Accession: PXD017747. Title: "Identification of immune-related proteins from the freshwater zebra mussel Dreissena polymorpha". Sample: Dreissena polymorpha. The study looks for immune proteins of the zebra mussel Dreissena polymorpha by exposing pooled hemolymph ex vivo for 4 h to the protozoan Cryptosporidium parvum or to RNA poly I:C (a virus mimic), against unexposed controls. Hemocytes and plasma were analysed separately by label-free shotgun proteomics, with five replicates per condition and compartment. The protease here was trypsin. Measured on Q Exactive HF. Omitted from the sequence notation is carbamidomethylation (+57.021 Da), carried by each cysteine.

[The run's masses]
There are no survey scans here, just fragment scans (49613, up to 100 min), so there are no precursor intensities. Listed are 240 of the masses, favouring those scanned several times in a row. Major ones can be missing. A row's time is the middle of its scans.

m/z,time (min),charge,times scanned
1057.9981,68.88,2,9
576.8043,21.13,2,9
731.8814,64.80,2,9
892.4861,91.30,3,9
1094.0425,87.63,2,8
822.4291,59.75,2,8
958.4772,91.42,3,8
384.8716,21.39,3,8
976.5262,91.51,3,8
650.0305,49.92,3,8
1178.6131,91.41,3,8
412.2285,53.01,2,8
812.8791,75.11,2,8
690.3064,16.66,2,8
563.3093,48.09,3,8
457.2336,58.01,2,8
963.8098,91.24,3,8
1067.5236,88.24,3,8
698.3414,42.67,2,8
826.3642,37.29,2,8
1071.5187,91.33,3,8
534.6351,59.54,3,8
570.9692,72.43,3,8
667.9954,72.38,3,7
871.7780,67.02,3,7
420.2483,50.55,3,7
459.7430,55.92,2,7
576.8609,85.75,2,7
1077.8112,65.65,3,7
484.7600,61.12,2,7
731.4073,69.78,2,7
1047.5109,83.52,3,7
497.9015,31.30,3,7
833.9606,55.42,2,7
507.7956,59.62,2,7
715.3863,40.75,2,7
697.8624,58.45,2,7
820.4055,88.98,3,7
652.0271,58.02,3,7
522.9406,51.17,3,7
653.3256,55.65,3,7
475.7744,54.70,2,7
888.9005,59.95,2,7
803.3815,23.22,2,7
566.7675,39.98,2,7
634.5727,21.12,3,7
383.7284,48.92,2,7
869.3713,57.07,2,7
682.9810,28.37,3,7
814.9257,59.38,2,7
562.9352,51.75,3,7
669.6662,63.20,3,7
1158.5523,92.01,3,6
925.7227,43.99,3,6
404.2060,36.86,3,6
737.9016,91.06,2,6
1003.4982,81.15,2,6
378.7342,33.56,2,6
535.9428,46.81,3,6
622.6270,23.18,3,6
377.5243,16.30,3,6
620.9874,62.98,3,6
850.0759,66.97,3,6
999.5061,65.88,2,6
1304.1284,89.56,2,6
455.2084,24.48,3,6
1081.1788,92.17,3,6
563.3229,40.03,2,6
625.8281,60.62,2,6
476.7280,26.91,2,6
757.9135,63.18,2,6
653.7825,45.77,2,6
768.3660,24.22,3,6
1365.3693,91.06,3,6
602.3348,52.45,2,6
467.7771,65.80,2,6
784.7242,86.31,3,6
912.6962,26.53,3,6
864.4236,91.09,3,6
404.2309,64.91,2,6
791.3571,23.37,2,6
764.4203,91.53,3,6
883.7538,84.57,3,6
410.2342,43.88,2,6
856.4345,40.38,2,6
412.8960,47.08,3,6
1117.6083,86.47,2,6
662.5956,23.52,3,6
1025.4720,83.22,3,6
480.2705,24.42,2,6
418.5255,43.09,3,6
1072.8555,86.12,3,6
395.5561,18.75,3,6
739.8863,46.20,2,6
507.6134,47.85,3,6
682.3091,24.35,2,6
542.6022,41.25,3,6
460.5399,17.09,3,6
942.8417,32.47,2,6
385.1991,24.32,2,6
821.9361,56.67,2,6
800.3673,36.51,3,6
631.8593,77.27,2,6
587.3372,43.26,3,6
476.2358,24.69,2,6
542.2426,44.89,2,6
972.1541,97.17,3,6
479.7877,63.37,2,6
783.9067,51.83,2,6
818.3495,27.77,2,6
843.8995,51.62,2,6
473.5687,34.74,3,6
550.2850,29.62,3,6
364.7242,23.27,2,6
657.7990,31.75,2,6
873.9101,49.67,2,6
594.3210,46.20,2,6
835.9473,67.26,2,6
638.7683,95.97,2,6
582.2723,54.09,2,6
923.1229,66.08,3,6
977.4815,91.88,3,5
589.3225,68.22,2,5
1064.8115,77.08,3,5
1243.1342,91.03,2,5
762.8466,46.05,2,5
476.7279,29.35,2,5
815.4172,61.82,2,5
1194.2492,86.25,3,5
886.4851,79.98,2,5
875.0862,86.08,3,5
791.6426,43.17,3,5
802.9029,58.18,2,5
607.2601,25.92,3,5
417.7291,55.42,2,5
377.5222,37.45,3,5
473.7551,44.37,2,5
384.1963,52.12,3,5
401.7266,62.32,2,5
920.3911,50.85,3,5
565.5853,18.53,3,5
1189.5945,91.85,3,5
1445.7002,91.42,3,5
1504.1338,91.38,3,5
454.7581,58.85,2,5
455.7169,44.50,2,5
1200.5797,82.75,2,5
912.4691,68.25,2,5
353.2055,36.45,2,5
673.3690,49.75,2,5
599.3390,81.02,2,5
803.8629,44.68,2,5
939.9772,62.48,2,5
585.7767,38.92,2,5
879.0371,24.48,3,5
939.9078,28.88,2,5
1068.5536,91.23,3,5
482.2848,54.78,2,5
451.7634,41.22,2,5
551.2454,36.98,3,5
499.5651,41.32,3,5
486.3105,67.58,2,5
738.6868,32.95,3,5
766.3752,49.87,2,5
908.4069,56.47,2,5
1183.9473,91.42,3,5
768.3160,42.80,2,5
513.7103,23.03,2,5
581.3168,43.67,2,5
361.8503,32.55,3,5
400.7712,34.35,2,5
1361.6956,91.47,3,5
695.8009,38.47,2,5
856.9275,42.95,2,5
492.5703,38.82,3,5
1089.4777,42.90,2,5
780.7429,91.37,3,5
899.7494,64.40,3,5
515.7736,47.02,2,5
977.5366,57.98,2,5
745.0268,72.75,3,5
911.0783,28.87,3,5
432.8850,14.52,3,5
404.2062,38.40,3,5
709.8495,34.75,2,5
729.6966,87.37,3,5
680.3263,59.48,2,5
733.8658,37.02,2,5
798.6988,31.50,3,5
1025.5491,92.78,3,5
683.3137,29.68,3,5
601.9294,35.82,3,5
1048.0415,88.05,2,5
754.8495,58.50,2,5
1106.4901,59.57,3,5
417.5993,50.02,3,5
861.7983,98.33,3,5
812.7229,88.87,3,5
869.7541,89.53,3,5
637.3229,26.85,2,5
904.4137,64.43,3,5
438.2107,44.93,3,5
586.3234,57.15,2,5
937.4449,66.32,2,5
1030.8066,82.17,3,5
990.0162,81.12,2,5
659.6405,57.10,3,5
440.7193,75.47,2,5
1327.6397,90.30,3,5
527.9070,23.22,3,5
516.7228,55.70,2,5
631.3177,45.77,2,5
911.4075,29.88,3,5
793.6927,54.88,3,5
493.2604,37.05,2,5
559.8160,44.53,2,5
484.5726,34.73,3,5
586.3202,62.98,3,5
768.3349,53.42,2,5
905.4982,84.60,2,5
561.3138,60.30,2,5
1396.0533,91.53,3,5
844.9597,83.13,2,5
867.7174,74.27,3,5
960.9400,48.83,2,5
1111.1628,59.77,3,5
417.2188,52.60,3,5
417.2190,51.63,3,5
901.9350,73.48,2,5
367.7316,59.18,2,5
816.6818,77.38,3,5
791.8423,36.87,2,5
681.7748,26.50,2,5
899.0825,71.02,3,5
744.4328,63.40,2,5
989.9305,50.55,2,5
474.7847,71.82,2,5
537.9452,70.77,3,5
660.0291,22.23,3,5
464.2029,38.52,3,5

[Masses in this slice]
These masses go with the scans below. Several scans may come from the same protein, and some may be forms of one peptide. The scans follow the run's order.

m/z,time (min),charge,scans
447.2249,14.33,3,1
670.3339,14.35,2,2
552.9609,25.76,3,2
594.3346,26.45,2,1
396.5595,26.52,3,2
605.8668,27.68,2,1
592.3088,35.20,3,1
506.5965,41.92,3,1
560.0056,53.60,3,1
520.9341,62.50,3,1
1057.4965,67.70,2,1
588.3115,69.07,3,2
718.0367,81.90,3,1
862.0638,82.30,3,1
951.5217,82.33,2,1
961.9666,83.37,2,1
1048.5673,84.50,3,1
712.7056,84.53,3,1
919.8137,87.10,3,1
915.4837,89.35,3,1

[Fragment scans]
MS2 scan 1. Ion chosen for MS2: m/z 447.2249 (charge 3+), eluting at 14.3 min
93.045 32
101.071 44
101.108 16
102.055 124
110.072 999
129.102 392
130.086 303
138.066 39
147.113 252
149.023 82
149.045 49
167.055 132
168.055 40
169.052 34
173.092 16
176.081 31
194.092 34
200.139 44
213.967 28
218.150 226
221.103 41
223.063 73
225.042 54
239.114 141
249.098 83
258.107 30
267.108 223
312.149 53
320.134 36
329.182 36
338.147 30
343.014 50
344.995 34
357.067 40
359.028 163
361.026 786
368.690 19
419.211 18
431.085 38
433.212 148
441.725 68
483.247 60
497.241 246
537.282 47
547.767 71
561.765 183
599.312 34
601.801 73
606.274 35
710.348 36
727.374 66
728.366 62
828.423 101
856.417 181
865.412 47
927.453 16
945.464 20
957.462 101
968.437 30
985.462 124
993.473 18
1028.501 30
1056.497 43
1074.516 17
Peptide candidates:
1. HEAERLEQEAK (confidence 0.99)
Source protein: Major vault protein (DPMN_006608, A0A9D4MVN2)
Annotation:
101.071 immonium Q
101.108 immonium K
102.055 immonium E
110.072 immonium H
129.102 y1-18
130.086 y1-17
147.113 y1
200.139 y2-18
218.150 y2
239.114 a2
249.098 b2-18
258.107 internal-EQ
267.108 b2
312.149 b5(2+)
320.134 b3-18
329.182 y3-18
338.147 b3
368.690 b6(2+)
433.212 b7(2+)
497.241 b8(2+)
537.282 y9(2+)
561.765 b9(2+)
601.801 y10(2+)
865.412 b7
993.473 b8

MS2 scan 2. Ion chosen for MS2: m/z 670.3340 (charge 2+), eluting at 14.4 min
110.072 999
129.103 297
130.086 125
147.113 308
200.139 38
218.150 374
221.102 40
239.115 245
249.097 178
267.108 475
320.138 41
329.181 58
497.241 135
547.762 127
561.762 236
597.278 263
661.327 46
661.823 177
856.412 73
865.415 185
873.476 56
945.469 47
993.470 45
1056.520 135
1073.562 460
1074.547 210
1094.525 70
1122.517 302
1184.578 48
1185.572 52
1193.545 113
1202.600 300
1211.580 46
Same neutral mass as scan 1, in a different charge state and at about the same time. Recurring here: scan 1's b2, b7, b8, b8(2+), b9(2+), y1 and y2.
Peptide candidates:
1. HEAERLEQEAK (confidence 0.99)
Source protein: Major vault protein (DPMN_006608, A0A9D4MVN2)
Annotation:
110.072 immonium H
129.103 y1-18
130.086 y1-17
147.113 y1
200.139 y2-18
218.150 y2
239.115 a2
249.097 b2-18
267.108 b2
320.138 b3-18
329.181 y3-18
497.241 b8(2+)
561.762 b9(2+)
597.278 b10(2+)
661.327 parent-18(2+)
661.823 parent-17(2+)
865.415 b7
873.476 y7
993.470 b8
1073.562 y9
1094.525 a9
1122.517 b9
1185.572 y10-17
1193.545 b10
1202.600 y10

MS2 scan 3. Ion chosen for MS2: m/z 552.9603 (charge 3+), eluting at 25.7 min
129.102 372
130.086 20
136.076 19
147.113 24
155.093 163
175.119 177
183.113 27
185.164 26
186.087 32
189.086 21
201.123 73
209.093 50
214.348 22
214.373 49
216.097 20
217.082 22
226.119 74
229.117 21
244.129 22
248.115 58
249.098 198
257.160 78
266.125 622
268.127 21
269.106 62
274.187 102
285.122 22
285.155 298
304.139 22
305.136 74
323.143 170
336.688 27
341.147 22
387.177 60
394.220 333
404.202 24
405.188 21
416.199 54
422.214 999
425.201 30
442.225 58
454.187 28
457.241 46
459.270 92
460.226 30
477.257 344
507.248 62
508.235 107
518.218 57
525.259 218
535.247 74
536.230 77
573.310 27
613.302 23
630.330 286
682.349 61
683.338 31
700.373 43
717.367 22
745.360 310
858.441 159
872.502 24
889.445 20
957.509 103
Peptide candidates:
1. DKDNKVVLDGNGQVR (confidence 0.98)
Source protein: Major vault protein (DPMN_006608, A0A9D4MVN2)
Annotation:
175.119 y1
226.119 b2-18
244.129 b2
257.160 y2-17
274.187 y2
285.155 internal-GQV
341.147 b3-18
457.241 internal-DNKV
459.270 y4
573.310 y5
613.302 y6-17
630.330 y6
682.349 b6-18
683.338 b6-17
745.360 y7
858.441 y8
957.509 y9

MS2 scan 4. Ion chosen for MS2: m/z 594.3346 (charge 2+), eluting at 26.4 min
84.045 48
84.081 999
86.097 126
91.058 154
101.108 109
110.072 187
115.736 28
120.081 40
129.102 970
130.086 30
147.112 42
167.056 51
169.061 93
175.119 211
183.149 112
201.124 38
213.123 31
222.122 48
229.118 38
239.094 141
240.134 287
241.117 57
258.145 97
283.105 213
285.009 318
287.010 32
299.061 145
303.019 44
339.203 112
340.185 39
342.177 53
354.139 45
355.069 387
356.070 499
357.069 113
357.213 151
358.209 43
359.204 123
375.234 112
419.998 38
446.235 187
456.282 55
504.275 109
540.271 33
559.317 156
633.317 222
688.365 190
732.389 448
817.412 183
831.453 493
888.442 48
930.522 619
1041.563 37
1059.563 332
Peptide candidates:
1. KEVVVEETVR (confidence 0.99)
Source protein: Major vault protein (DPMN_006608, A0A9D4MVN2)
Annotation:
84.045 immonium E-18
84.081 immonium K-17
101.108 a1
175.119 y1
240.134 b2-18
241.117 b2-17
258.145 b2
339.203 b3-18
340.185 b3-17
357.213 b3
358.209 y3-17
375.234 y3
456.282 b4
504.275 y4
633.317 y5
732.389 y6
831.453 y7
930.522 y8
1041.563 y9-18
1059.563 y9

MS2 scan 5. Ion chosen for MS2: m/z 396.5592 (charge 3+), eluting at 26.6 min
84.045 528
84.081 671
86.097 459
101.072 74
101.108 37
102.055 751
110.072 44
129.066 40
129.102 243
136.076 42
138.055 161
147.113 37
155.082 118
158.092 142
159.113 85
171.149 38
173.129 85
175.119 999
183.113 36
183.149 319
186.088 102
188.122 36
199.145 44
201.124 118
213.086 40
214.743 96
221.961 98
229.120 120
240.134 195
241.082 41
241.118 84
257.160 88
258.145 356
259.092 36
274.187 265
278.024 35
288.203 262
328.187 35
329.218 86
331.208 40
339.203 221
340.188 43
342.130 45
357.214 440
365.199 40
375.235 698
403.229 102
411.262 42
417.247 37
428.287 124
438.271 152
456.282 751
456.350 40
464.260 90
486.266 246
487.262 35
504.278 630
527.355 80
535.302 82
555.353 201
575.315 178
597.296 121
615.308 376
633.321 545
Same neutral mass as scan 4, in a different charge state and at about the same time. The peaks in common include scan 4's b2, b3, b4, y1, y3, y4 and y5.
Peptide candidates:
1. KEVVVEETVR (confidence 0.99)
Source protein: Major vault protein (DPMN_006608, A0A9D4MVN2)
Annotation:
84.045 immonium E-18
84.081 immonium K-17
101.108 a1
102.055 immonium E
158.092 y1-17
171.149 internal-VV-28
173.129 internal-TV-28
175.119 y1
183.113 internal-TV-18
188.122 y3(2+)
199.145 internal-VV
201.124 internal-TV
229.120 internal-EV
240.134 b2-18
241.082 internal-EE-18
241.118 b2-17
257.160 y2-17
258.145 b2
259.092 internal-EE
274.187 y2
328.187 internal-EVV
329.218 a3
339.203 b3-18
340.188 b3-17
357.214 b3
375.235 y3
428.287 a4
438.271 b4-18
456.282 b4
486.266 y4-18
504.278 y4
527.355 a5
555.353 b5
615.308 y5-18
633.321 y5

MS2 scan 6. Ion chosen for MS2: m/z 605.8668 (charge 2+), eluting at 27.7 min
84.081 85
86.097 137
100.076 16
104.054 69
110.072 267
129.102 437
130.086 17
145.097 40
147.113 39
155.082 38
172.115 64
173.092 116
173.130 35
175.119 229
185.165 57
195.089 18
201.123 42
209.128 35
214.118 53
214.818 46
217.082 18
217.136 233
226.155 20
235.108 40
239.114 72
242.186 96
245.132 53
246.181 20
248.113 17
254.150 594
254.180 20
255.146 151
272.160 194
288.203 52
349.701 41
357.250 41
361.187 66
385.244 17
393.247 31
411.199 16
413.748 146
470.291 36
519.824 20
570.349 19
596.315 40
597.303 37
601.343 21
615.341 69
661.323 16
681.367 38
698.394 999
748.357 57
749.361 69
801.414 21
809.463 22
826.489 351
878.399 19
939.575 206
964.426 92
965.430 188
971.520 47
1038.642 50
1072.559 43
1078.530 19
Peptide candidates:
1. ATVIKPNQAIR (confidence 0.99)
Source protein: Major vault protein (DPMN_006608, A0A9D4MVN2)
Annotation:
84.081 immonium K-17
86.097 immonium L/I
145.097 a2
155.082 b2-18
173.092 b2
173.130 internal-TV-28
175.119 y1
201.123 internal-TV
226.155 internal-KP
242.186 internal-IK
254.150 b3-18
272.160 b3
288.203 y2
349.701 y6(2+)
357.250 a4
385.244 b4
411.199 internal-PNQA
413.748 y7(2+)
470.291 y8(2+)
519.824 y9(2+)
570.349 y10(2+)
601.343 y5
681.367 y6-17
698.394 y6
809.463 y7-17
826.489 y7
939.575 y8
1038.642 y9

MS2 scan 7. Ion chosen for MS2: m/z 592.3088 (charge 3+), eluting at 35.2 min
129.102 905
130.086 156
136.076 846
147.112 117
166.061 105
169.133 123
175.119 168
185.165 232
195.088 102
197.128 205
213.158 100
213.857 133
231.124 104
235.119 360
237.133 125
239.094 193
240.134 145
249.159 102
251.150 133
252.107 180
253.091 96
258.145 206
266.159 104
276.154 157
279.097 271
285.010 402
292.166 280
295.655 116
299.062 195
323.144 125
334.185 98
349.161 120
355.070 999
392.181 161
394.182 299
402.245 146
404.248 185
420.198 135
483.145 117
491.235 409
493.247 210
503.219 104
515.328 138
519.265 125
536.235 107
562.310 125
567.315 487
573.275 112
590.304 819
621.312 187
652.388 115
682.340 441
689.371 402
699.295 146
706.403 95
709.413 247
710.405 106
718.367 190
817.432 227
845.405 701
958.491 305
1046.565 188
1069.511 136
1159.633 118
Peptide candidates:
1. VPHNAAVQIYDYKEK (confidence 0.99)
Source protein: Major vault protein (DPMN_006608, A0A9D4MVN2)
Annotation:
129.102 y1-18
130.086 y1-17
136.076 immonium Y
147.112 y1
169.133 a2
197.128 b2
258.145 y2-18
276.154 y2
295.655 b6(2+)
323.144 internal-HNA
334.185 b3
349.161 internal-PHN
392.181 internal-IYD
394.182 internal-HNAA
404.248 y3
420.198 internal-PHNA
491.235 internal-PHNAA
519.265 b5
536.235 internal-DYKE
562.310 a6
567.315 y4
573.275 b6-17
590.304 b6
682.340 y5
689.371 b7
817.432 b8
845.405 y6
958.491 y7
1069.511 y8-17

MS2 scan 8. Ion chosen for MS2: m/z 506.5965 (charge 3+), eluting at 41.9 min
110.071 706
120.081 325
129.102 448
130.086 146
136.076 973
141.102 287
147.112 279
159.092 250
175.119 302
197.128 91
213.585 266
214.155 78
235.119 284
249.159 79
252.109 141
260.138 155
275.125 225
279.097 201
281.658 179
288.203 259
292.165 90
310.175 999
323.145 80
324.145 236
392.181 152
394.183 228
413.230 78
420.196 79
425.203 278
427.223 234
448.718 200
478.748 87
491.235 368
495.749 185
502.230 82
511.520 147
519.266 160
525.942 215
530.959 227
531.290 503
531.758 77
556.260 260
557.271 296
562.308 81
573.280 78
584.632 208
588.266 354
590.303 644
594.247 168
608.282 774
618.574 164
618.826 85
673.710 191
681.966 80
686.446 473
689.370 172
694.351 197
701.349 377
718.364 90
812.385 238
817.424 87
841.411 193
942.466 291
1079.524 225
Against scan 7, the neutral mass is about 257.14 Da lighter. The peaks in common include that scan's b2, b5, b6, b7, b8 and y1. Shifted by that mass: scan 7's y4 to 310.175 (y2 here), y5 to 425.203 (y3 here), y6 to 588.266 (y4 here), y7 to 701.349 (y5 here).
Peptide candidates:
1. VPHNAAVQIYDYK (confidence 0.99)
Source protein: Major vault protein (DPMN_006608, A0A9D4MVN2)
Annotation:
110.071 immonium H
129.102 y1-18
130.086 y1-17
136.076 immonium Y
147.112 y1
197.128 b2
260.138 b5(2+)
292.165 y2-18
310.175 y2
323.145 internal-HNA
392.181 internal-IYD
394.183 internal-HNAA
420.196 internal-PHNA
425.203 y3
491.235 internal-PHNAA
519.266 b5
562.308 a6
573.280 b6-17
588.266 y4
590.303 b6
689.370 b7
701.349 y5
812.385 y6-17
817.424 b8

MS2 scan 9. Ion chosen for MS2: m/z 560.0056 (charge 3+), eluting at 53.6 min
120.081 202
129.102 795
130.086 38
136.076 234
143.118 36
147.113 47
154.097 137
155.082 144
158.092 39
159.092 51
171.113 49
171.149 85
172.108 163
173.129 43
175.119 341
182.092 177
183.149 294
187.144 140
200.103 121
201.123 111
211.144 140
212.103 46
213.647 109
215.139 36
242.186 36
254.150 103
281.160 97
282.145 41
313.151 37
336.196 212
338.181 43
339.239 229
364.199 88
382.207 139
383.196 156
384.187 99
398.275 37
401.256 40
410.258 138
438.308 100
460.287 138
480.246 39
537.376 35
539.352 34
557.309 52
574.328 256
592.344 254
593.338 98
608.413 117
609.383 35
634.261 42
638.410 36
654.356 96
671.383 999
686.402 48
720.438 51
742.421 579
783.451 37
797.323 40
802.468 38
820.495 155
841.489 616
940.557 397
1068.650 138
Peptide candidates:
1. QAVTPLKVVAPNTALR (confidence 0.99)
Source protein: Major vault protein (DPMN_006608, A0A9D4MVN2)
Annotation:
143.118 internal-AV-28
158.092 y1-17
171.113 internal-AV
172.108 a2
173.129 internal-VT-28
175.119 y1
182.092 b2-18
183.149 internal-PL-28
200.103 b2
201.123 internal-VT
211.144 internal-PL
212.103 internal-PN
242.186 internal-LK
281.160 b3-18
282.145 b3-17
313.151 internal-PNT
336.196 y6(2+)
339.239 internal-PLK
382.207 b4-18
383.196 b4-17
384.187 internal-APNT
398.275 internal-KVVA
410.258 b8-18(2+)
438.308 internal-PLKV
460.287 y4
480.246 b5-17
537.376 internal-PLKVV
557.309 y5-17
574.328 y5
592.344 b6-18
608.413 internal-PLKVVA
654.356 y6-17
671.383 y6
720.438 b7-18
742.421 y7
820.495 b8-17
841.489 y8
940.557 y9
1068.650 y10

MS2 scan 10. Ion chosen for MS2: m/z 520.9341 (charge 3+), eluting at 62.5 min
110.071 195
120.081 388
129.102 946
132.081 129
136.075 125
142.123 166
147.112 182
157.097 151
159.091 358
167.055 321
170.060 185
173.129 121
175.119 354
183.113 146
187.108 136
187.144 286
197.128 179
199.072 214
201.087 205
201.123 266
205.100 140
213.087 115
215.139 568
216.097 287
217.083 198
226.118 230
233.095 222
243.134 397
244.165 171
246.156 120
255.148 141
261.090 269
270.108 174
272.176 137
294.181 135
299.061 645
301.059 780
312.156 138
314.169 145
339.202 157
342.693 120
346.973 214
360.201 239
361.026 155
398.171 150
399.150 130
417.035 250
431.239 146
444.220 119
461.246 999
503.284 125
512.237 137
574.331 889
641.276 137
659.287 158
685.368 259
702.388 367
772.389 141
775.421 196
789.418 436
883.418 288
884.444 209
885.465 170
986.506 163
Peptide candidates:
1. IEAESELSQLTNAR (confidence 0.99)
Source protein: Major vault protein (DPMN_006608, A0A9D4MVN2)
Annotation:
175.119 y1
215.139 a2
243.134 b2
246.156 y2
314.169 b3
342.693 y6-18(2+)
360.201 y3
444.220 y4-17
461.246 y4
512.237 b5-18
574.331 y5
641.276 b6-18
659.287 b6
685.368 y6-17
702.388 y6
772.389 y7-17
789.418 y7

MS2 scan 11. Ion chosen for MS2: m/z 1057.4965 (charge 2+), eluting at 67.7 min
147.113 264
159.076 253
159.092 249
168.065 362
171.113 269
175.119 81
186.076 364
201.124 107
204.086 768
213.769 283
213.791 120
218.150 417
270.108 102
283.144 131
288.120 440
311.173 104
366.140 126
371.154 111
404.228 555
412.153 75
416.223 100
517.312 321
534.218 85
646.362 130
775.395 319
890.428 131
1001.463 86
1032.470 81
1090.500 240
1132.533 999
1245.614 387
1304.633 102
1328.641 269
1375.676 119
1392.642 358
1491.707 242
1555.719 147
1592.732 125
Peptide candidates:
1. AVTGETYM[+15.9949]INQDEELWAK (confidence 0.99)
Source protein: Major vault protein (DPMN_006608, A0A9D4MVN2)
Annotation:
147.113 y1
159.076 internal-TG
159.092 immonium W
171.113 b2
201.124 y2-17
218.150 y2
270.108 internal-TGE-18
288.120 internal-TGE
311.173 b4-18
404.228 y3
412.153 internal-TYM[+15.9949]
517.312 y4
646.362 y5
775.395 y6
890.428 y7
1001.463 y8-17
1132.533 y9
1245.614 y10
1392.642 y11
1491.707 y12-64
1555.719 y12
Probable co-eluting peptide: FYVNSEATLTDTELDGSPR (2+, m/z 1057.99): y1 175.119, y4 416.223, y10 1090.500, y12 1304.633, y13 1375.676

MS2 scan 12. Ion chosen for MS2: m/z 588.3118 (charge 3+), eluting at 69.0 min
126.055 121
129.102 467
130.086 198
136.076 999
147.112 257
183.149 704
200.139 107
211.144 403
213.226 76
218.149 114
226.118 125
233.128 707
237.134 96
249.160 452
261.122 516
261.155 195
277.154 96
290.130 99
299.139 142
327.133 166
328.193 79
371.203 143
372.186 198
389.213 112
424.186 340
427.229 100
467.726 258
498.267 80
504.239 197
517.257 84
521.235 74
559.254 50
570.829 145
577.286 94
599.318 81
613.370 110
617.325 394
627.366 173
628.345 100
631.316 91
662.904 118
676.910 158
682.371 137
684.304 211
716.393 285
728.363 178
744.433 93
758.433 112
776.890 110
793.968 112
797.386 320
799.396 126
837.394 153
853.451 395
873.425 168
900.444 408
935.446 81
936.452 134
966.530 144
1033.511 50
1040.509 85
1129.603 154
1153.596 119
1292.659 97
Peptide candidates:
1. IPPYYYIHVLDQNK (confidence 0.99)
Source protein: Major vault protein (DPMN_006608, A0A9D4MVN2)
Annotation:
129.102 y1-18
130.086 y1-17
136.076 immonium Y
147.112 y1
183.149 a2
211.144 b2
233.128 internal-PY-28
237.134 internal-HV
249.160 internal-YI-28
261.122 internal-PY
261.155 y2
277.154 internal-YI
299.139 internal-YY-28
327.133 internal-YY
371.203 y3-18
372.186 y3-17
389.213 y3
424.186 internal-PYY
427.229 y7(2+)
504.239 y4
521.235 internal-PPYY
599.318 y5-18
617.325 y5
684.304 internal-PPYYY
716.393 y6
728.363 y11(2+)
776.890 y12(2+)
797.386 b6
837.394 internal-PYYYIH
853.451 y7
966.530 y8
1129.603 y9
1292.659 y10

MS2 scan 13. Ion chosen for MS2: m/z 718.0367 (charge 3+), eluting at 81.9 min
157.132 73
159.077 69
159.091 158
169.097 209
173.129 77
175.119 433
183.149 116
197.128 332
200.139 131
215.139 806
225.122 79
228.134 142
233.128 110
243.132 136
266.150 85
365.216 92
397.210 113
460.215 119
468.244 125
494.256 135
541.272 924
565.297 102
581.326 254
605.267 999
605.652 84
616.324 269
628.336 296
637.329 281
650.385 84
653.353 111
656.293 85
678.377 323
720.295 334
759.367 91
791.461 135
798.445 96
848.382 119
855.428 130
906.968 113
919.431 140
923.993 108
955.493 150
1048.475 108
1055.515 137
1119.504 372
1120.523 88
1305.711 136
Peptide candidates:
1. ELPPAVEALLAEAKDPM[+15.9949]ADR (confidence 0.90)
Source protein: a variant or close relative of Major vault protein (DPMN_006608, A0A9D4MVN2)
Annotation:
169.097 internal-PA
175.119 y1
200.139 internal-AK
215.139 a2
225.122 b2-18
243.132 b2
266.150 internal-PPA
365.216 internal-PPAV
397.210 internal-PAVE
460.215 y8(2+)
468.244 internal-PAVEA
494.256 internal-PPAVE
541.272 y5-64
565.297 internal-PPAVEA
581.326 internal-PAVEAL
605.267 y5
637.329 y18(3+)
656.293 y6-64
720.295 y6
848.382 y7
855.428 y8-64
906.968 y17(2+)
919.431 y8
955.493 y18(2+)
1048.475 y9
1119.504 y10

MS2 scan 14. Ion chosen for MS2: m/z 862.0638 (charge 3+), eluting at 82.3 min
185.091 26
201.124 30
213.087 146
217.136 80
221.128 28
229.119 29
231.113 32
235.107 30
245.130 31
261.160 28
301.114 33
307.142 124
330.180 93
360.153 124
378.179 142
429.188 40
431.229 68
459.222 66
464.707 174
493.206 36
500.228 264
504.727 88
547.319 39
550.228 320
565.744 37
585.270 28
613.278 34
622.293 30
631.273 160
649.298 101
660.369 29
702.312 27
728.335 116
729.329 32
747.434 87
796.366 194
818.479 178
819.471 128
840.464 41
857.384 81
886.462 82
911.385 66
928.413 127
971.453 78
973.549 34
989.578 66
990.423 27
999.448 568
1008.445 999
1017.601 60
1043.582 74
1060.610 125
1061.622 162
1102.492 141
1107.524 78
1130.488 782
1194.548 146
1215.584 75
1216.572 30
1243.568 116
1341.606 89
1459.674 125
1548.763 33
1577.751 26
Peptide candidates:
1. NRDNIDEAAMIFSVPDFVGDACK (confidence 0.99)
Source protein: a variant or close relative of Major vault protein (DPMN_006608, A0A9D4MVN2)
Annotation:
185.091 internal-PD-28
201.124 internal-ID-28
213.087 internal-PD
217.136 internal-MI-28
229.119 internal-ID
235.107 internal-FS
245.130 internal-MI
261.160 internal-IF
307.142 y2
360.153 internal-PDF
378.179 y3
429.188 b7(2+)
431.229 internal-FSVP
459.222 internal-VPDF
464.707 b8(2+)
493.206 y4
500.228 b4
504.727 y9(2+)
550.228 y5
565.744 b10(2+)
613.278 b11-18(2+)
622.293 b11(2+)
631.273 internal-PDFVGD
649.298 y6
728.335 b6
796.366 y7
857.384 b7
911.385 y8
928.413 b8
971.453 a9
990.423 y9-18
999.448 b9
1008.445 y9
1102.492 a10
1107.524 y10
1130.488 b10
1194.548 y11
1215.584 a11
1243.568 b11
1341.606 y12
1459.674 b13-18

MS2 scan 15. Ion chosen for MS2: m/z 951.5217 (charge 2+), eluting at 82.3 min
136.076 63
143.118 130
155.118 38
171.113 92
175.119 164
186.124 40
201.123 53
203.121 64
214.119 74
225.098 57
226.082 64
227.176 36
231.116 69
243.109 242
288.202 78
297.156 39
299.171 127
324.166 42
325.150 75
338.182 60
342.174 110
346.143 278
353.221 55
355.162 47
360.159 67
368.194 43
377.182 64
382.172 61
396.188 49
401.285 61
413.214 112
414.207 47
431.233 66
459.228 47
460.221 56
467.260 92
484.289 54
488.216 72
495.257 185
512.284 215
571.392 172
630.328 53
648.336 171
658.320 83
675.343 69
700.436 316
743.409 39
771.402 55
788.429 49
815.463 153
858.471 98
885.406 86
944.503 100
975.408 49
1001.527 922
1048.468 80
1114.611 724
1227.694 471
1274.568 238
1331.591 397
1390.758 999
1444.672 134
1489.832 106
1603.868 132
Peptide candidates:
1. GIQNVYILGEDEGLILR (confidence 0.99)
Source protein: Major vault protein (DPMN_006608, A0A9D4MVN2)
Annotation:
136.076 immonium Y
143.118 a2
171.113 b2
175.119 y1
186.124 internal-NV-28
214.119 internal-NV
227.176 internal-IL
243.109 internal-QN
288.202 y2
299.171 b3
377.182 internal-NVY
396.188 b4-17
401.285 y3
413.214 b4
484.289 a5
495.257 b5-17
512.284 b5
571.392 y5
658.320 b6-17
675.343 b6
700.436 y6
771.402 b7-17
788.429 b7
815.463 y7
944.503 y8
1001.527 y9
1114.611 y10
1227.694 y11
1390.758 y12
1489.832 y13
1603.868 y14

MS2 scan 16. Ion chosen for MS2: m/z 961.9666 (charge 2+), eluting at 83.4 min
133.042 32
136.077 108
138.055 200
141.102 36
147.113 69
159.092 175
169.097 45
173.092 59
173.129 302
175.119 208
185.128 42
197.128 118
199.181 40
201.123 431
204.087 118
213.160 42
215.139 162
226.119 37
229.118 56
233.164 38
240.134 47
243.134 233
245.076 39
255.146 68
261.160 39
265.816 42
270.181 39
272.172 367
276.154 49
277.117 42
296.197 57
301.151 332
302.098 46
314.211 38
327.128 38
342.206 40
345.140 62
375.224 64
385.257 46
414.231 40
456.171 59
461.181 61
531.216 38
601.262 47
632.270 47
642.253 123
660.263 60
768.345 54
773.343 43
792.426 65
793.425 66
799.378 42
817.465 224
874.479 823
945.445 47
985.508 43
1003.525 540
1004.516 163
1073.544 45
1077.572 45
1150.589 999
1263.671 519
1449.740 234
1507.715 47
Peptide candidates:
1. TAGDEWLFEGPATYIPR (confidence 0.99)
Source protein: Major vault protein (DPMN_006608, A0A9D4MVN2)
Annotation:
136.077 immonium Y
141.102 internal-PA-28
159.092 immonium W
169.097 internal-PA
173.092 b2
175.119 y1
226.119 internal-GPA
233.164 internal-LF-28
245.076 internal-DE
255.146 y2-17
261.160 internal-LF
272.172 y2
277.117 internal-FE
302.098 internal-GDE
327.128 b4-18
345.140 b4
385.257 y3
456.171 b5-18
632.270 a6
642.253 b6-18
660.263 b6
773.343 b7
817.465 y7
874.479 y8
985.508 y9-18
1003.525 y9
1150.589 y10
1263.671 y11
1449.740 y12

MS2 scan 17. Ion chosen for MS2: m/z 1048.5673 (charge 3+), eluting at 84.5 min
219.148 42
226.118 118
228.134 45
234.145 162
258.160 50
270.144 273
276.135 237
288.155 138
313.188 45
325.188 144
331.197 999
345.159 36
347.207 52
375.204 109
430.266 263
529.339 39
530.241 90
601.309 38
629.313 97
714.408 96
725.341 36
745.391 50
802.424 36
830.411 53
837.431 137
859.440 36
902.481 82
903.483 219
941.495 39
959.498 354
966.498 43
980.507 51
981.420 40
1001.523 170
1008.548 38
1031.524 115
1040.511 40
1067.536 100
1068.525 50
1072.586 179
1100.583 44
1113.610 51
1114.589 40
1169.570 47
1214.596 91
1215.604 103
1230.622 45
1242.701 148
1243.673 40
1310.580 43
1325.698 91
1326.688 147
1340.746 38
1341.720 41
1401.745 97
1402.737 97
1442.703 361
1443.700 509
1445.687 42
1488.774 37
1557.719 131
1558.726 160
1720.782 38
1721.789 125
Peptide candidates:
1. STVITDGKTPINLFNTAQGLIGGMGGAVVPSK (confidence 0.90)
Source protein: Major vault protein (DPMN_006608, A0A9D4MVN2)
Annotation:
228.134 internal-IN
234.145 y2
270.144 b3-18
288.155 b3
313.188 y3-18
325.188 internal-PIN
331.197 y3
375.204 internal-NLF
430.266 y4
529.339 y5
714.408 y8
802.424 b8
902.481 y10
903.483 b9
941.495 y11-18
959.498 y11
1072.586 y12
1113.610 b11
1242.701 y14
1340.746 b13

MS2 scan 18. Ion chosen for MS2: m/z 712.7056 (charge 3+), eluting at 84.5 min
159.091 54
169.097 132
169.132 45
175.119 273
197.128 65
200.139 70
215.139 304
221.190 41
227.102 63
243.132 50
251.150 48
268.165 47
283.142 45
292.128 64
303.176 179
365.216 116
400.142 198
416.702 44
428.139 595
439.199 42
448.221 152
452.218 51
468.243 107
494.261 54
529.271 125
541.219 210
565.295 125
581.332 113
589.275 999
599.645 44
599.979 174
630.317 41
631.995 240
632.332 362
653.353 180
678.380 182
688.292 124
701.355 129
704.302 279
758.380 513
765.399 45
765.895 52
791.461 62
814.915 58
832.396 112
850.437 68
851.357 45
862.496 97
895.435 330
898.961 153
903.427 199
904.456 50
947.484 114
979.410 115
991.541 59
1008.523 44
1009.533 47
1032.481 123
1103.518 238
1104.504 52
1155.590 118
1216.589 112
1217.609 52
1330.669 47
Against scan 13, the neutral mass is about 15.99 Da lighter. Shared peaks include scan 13's b2 and y1. Moved by the same mass, divided by the ion's charge: scan 13's y5 to 589.275, y6 to 704.302, y7 to 832.396, y8 to 903.427, y8(2+) to 452.218.
Peptide candidates:
1. ELPPAVEALLAEAKDPMADR (confidence 0.99)
Source protein: a variant or close relative of Major vault protein (DPMN_006608, A0A9D4MVN2)
Annotation:
175.119 y1
215.139 a2
243.132 b2
268.165 internal-PAV
365.216 internal-PPAV
416.702 y7(2+)
452.218 y8(2+)
468.243 internal-PAVEA
494.261 internal-PPAVE
565.295 internal-PPAVEA
581.332 internal-PAVEAL
589.275 y5
599.645 y17(3+)
631.995 y18(3+)
632.332 y18(3+) M+1
704.302 y6
765.399 y14(2+)
765.895 b15-17(2+)
814.915 y15(2+)
832.396 y7
850.437 y16(2+)
898.961 y17(2+)
903.427 y8
947.484 y18(2+)
1032.481 y9
1103.518 y10
1216.589 y11

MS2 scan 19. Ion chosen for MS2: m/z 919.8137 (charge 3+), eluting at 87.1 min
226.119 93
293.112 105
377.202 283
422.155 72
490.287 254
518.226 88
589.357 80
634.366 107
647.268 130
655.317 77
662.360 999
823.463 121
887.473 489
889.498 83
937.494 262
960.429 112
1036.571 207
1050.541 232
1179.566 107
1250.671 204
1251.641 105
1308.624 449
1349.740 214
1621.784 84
Peptide candidates:
1. RTGAYLPGAYEEVVDVVNAYVLTEK via the M+1 peak (confidence 0.99)
Source protein: Major vault protein (DPMN_006608, A0A9D4MVN2)
Annotation:
226.119 internal-PGA
293.112 internal-YE
377.202 y3
422.155 internal-YEE
490.287 y4
518.226 internal-PGAYE
589.357 y5
634.366 a6
647.268 internal-PGAYEE
662.360 b6
823.463 y7
887.473 b9
937.494 y8
1036.571 y9
1050.541 b10
1179.566 b11
1250.671 y11
1308.624 b12
1349.740 y12
1621.784 b15

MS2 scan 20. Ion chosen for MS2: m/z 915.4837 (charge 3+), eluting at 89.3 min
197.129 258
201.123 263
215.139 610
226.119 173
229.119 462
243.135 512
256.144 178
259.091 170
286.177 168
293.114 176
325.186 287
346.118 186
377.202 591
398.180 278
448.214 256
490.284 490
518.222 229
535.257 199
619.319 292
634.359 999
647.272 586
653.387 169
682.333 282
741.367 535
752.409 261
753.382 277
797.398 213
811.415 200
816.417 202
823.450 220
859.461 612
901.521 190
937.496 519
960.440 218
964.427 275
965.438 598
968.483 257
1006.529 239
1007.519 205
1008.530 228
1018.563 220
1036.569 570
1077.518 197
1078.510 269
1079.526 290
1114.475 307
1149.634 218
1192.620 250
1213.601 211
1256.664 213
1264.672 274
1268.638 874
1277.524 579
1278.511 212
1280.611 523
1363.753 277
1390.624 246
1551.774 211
Peptide candidates:
1. KTGAYLPGAYEEVVDIVNAYVLTEK via the M+2 peak (confidence 0.99)
Source protein: a variant or close relative of Major vault protein (DPMN_006608, A0A9D4MVN2)
Annotation:
226.119 internal-PGA
286.177 y5-18(2+)
377.202 y3
448.214 internal-VNAY
490.284 y4
518.222 internal-PGAYE
634.359 b6
752.409 y6
797.398 b15(2+)
823.450 y7
859.461 b9
937.496 y8
1006.529 y18(2+)
1018.563 y9-18
1036.569 y9
1149.634 y10
1264.672 y11
1280.611 b12
1363.753 y12

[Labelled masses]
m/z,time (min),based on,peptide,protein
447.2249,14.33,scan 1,HEAERLEQEAK,Major vault protein (A0A9D4MVN2)
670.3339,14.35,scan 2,HEAERLEQEAK,Major vault protein (A0A9D4MVN2)
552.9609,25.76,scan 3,DKDNKVVLDGNGQVR,Major vault protein (A0A9D4MVN2)
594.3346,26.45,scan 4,KEVVVEETVR,Major vault protein (A0A9D4MVN2)
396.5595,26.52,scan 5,KEVVVEETVR,Major vault protein (A0A9D4MVN2)
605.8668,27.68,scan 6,ATVIKPNQAIR,Major vault protein (A0A9D4MVN2)
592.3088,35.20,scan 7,VPHNAAVQIYDYKEK,Major vault protein (A0A9D4MVN2)
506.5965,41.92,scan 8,VPHNAAVQIYDYK,Major vault protein (A0A9D4MVN2)
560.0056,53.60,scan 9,QAVTPLKVVAPNTALR,Major vault protein (A0A9D4MVN2)
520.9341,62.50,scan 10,IEAESELSQLTNAR,Major vault protein (A0A9D4MVN2)
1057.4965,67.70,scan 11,AVTGETYM[+15.9949]INQDEELWAK,Major vault protein (A0A9D4MVN2)
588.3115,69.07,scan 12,IPPYYYIHVLDQNK,Major vault protein (A0A9D4MVN2)
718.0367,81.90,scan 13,ELPPAVEALLAEAKDPM[+15.9949]ADR,a variant or close relative of Major vault protein (A0A9D4MVN2)
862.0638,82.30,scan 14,NRDNIDEAAMIFSVPDFVGDACK,a variant or close relative of Major vault protein (A0A9D4MVN2)
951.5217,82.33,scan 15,GIQNVYILGEDEGLILR,Major vault protein (A0A9D4MVN2)
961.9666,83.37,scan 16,TAGDEWLFEGPATYIPR,Major vault protein (A0A9D4MVN2)
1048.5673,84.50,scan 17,STVITDGKTPINLFNTAQGLIGGMGGAVVPSK,Major vault protein (A0A9D4MVN2)
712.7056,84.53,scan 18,ELPPAVEALLAEAKDPMADR,a variant or close relative of Major vault protein (A0A9D4MVN2)
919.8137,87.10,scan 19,RTGAYLPGAYEEVVDVVNAYVLTEK via the M+1 peak,Major vault protein (A0A9D4MVN2)
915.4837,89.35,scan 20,KTGAYLPGAYEEVVDIVNAYVLTEK via the M+2 peak,a variant or close relative of Major vault protein (A0A9D4MVN2)

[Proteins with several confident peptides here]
- Scans 1, 2, 3, 4, 5, 6, 7, 8, 9, 10, 11, 12, 13, 14, 15, 16, 17, 18, 19 and 20: 17 peptides of Major vault protein (DPMN_006608, A0A9D4MVN2) or of its close relatives.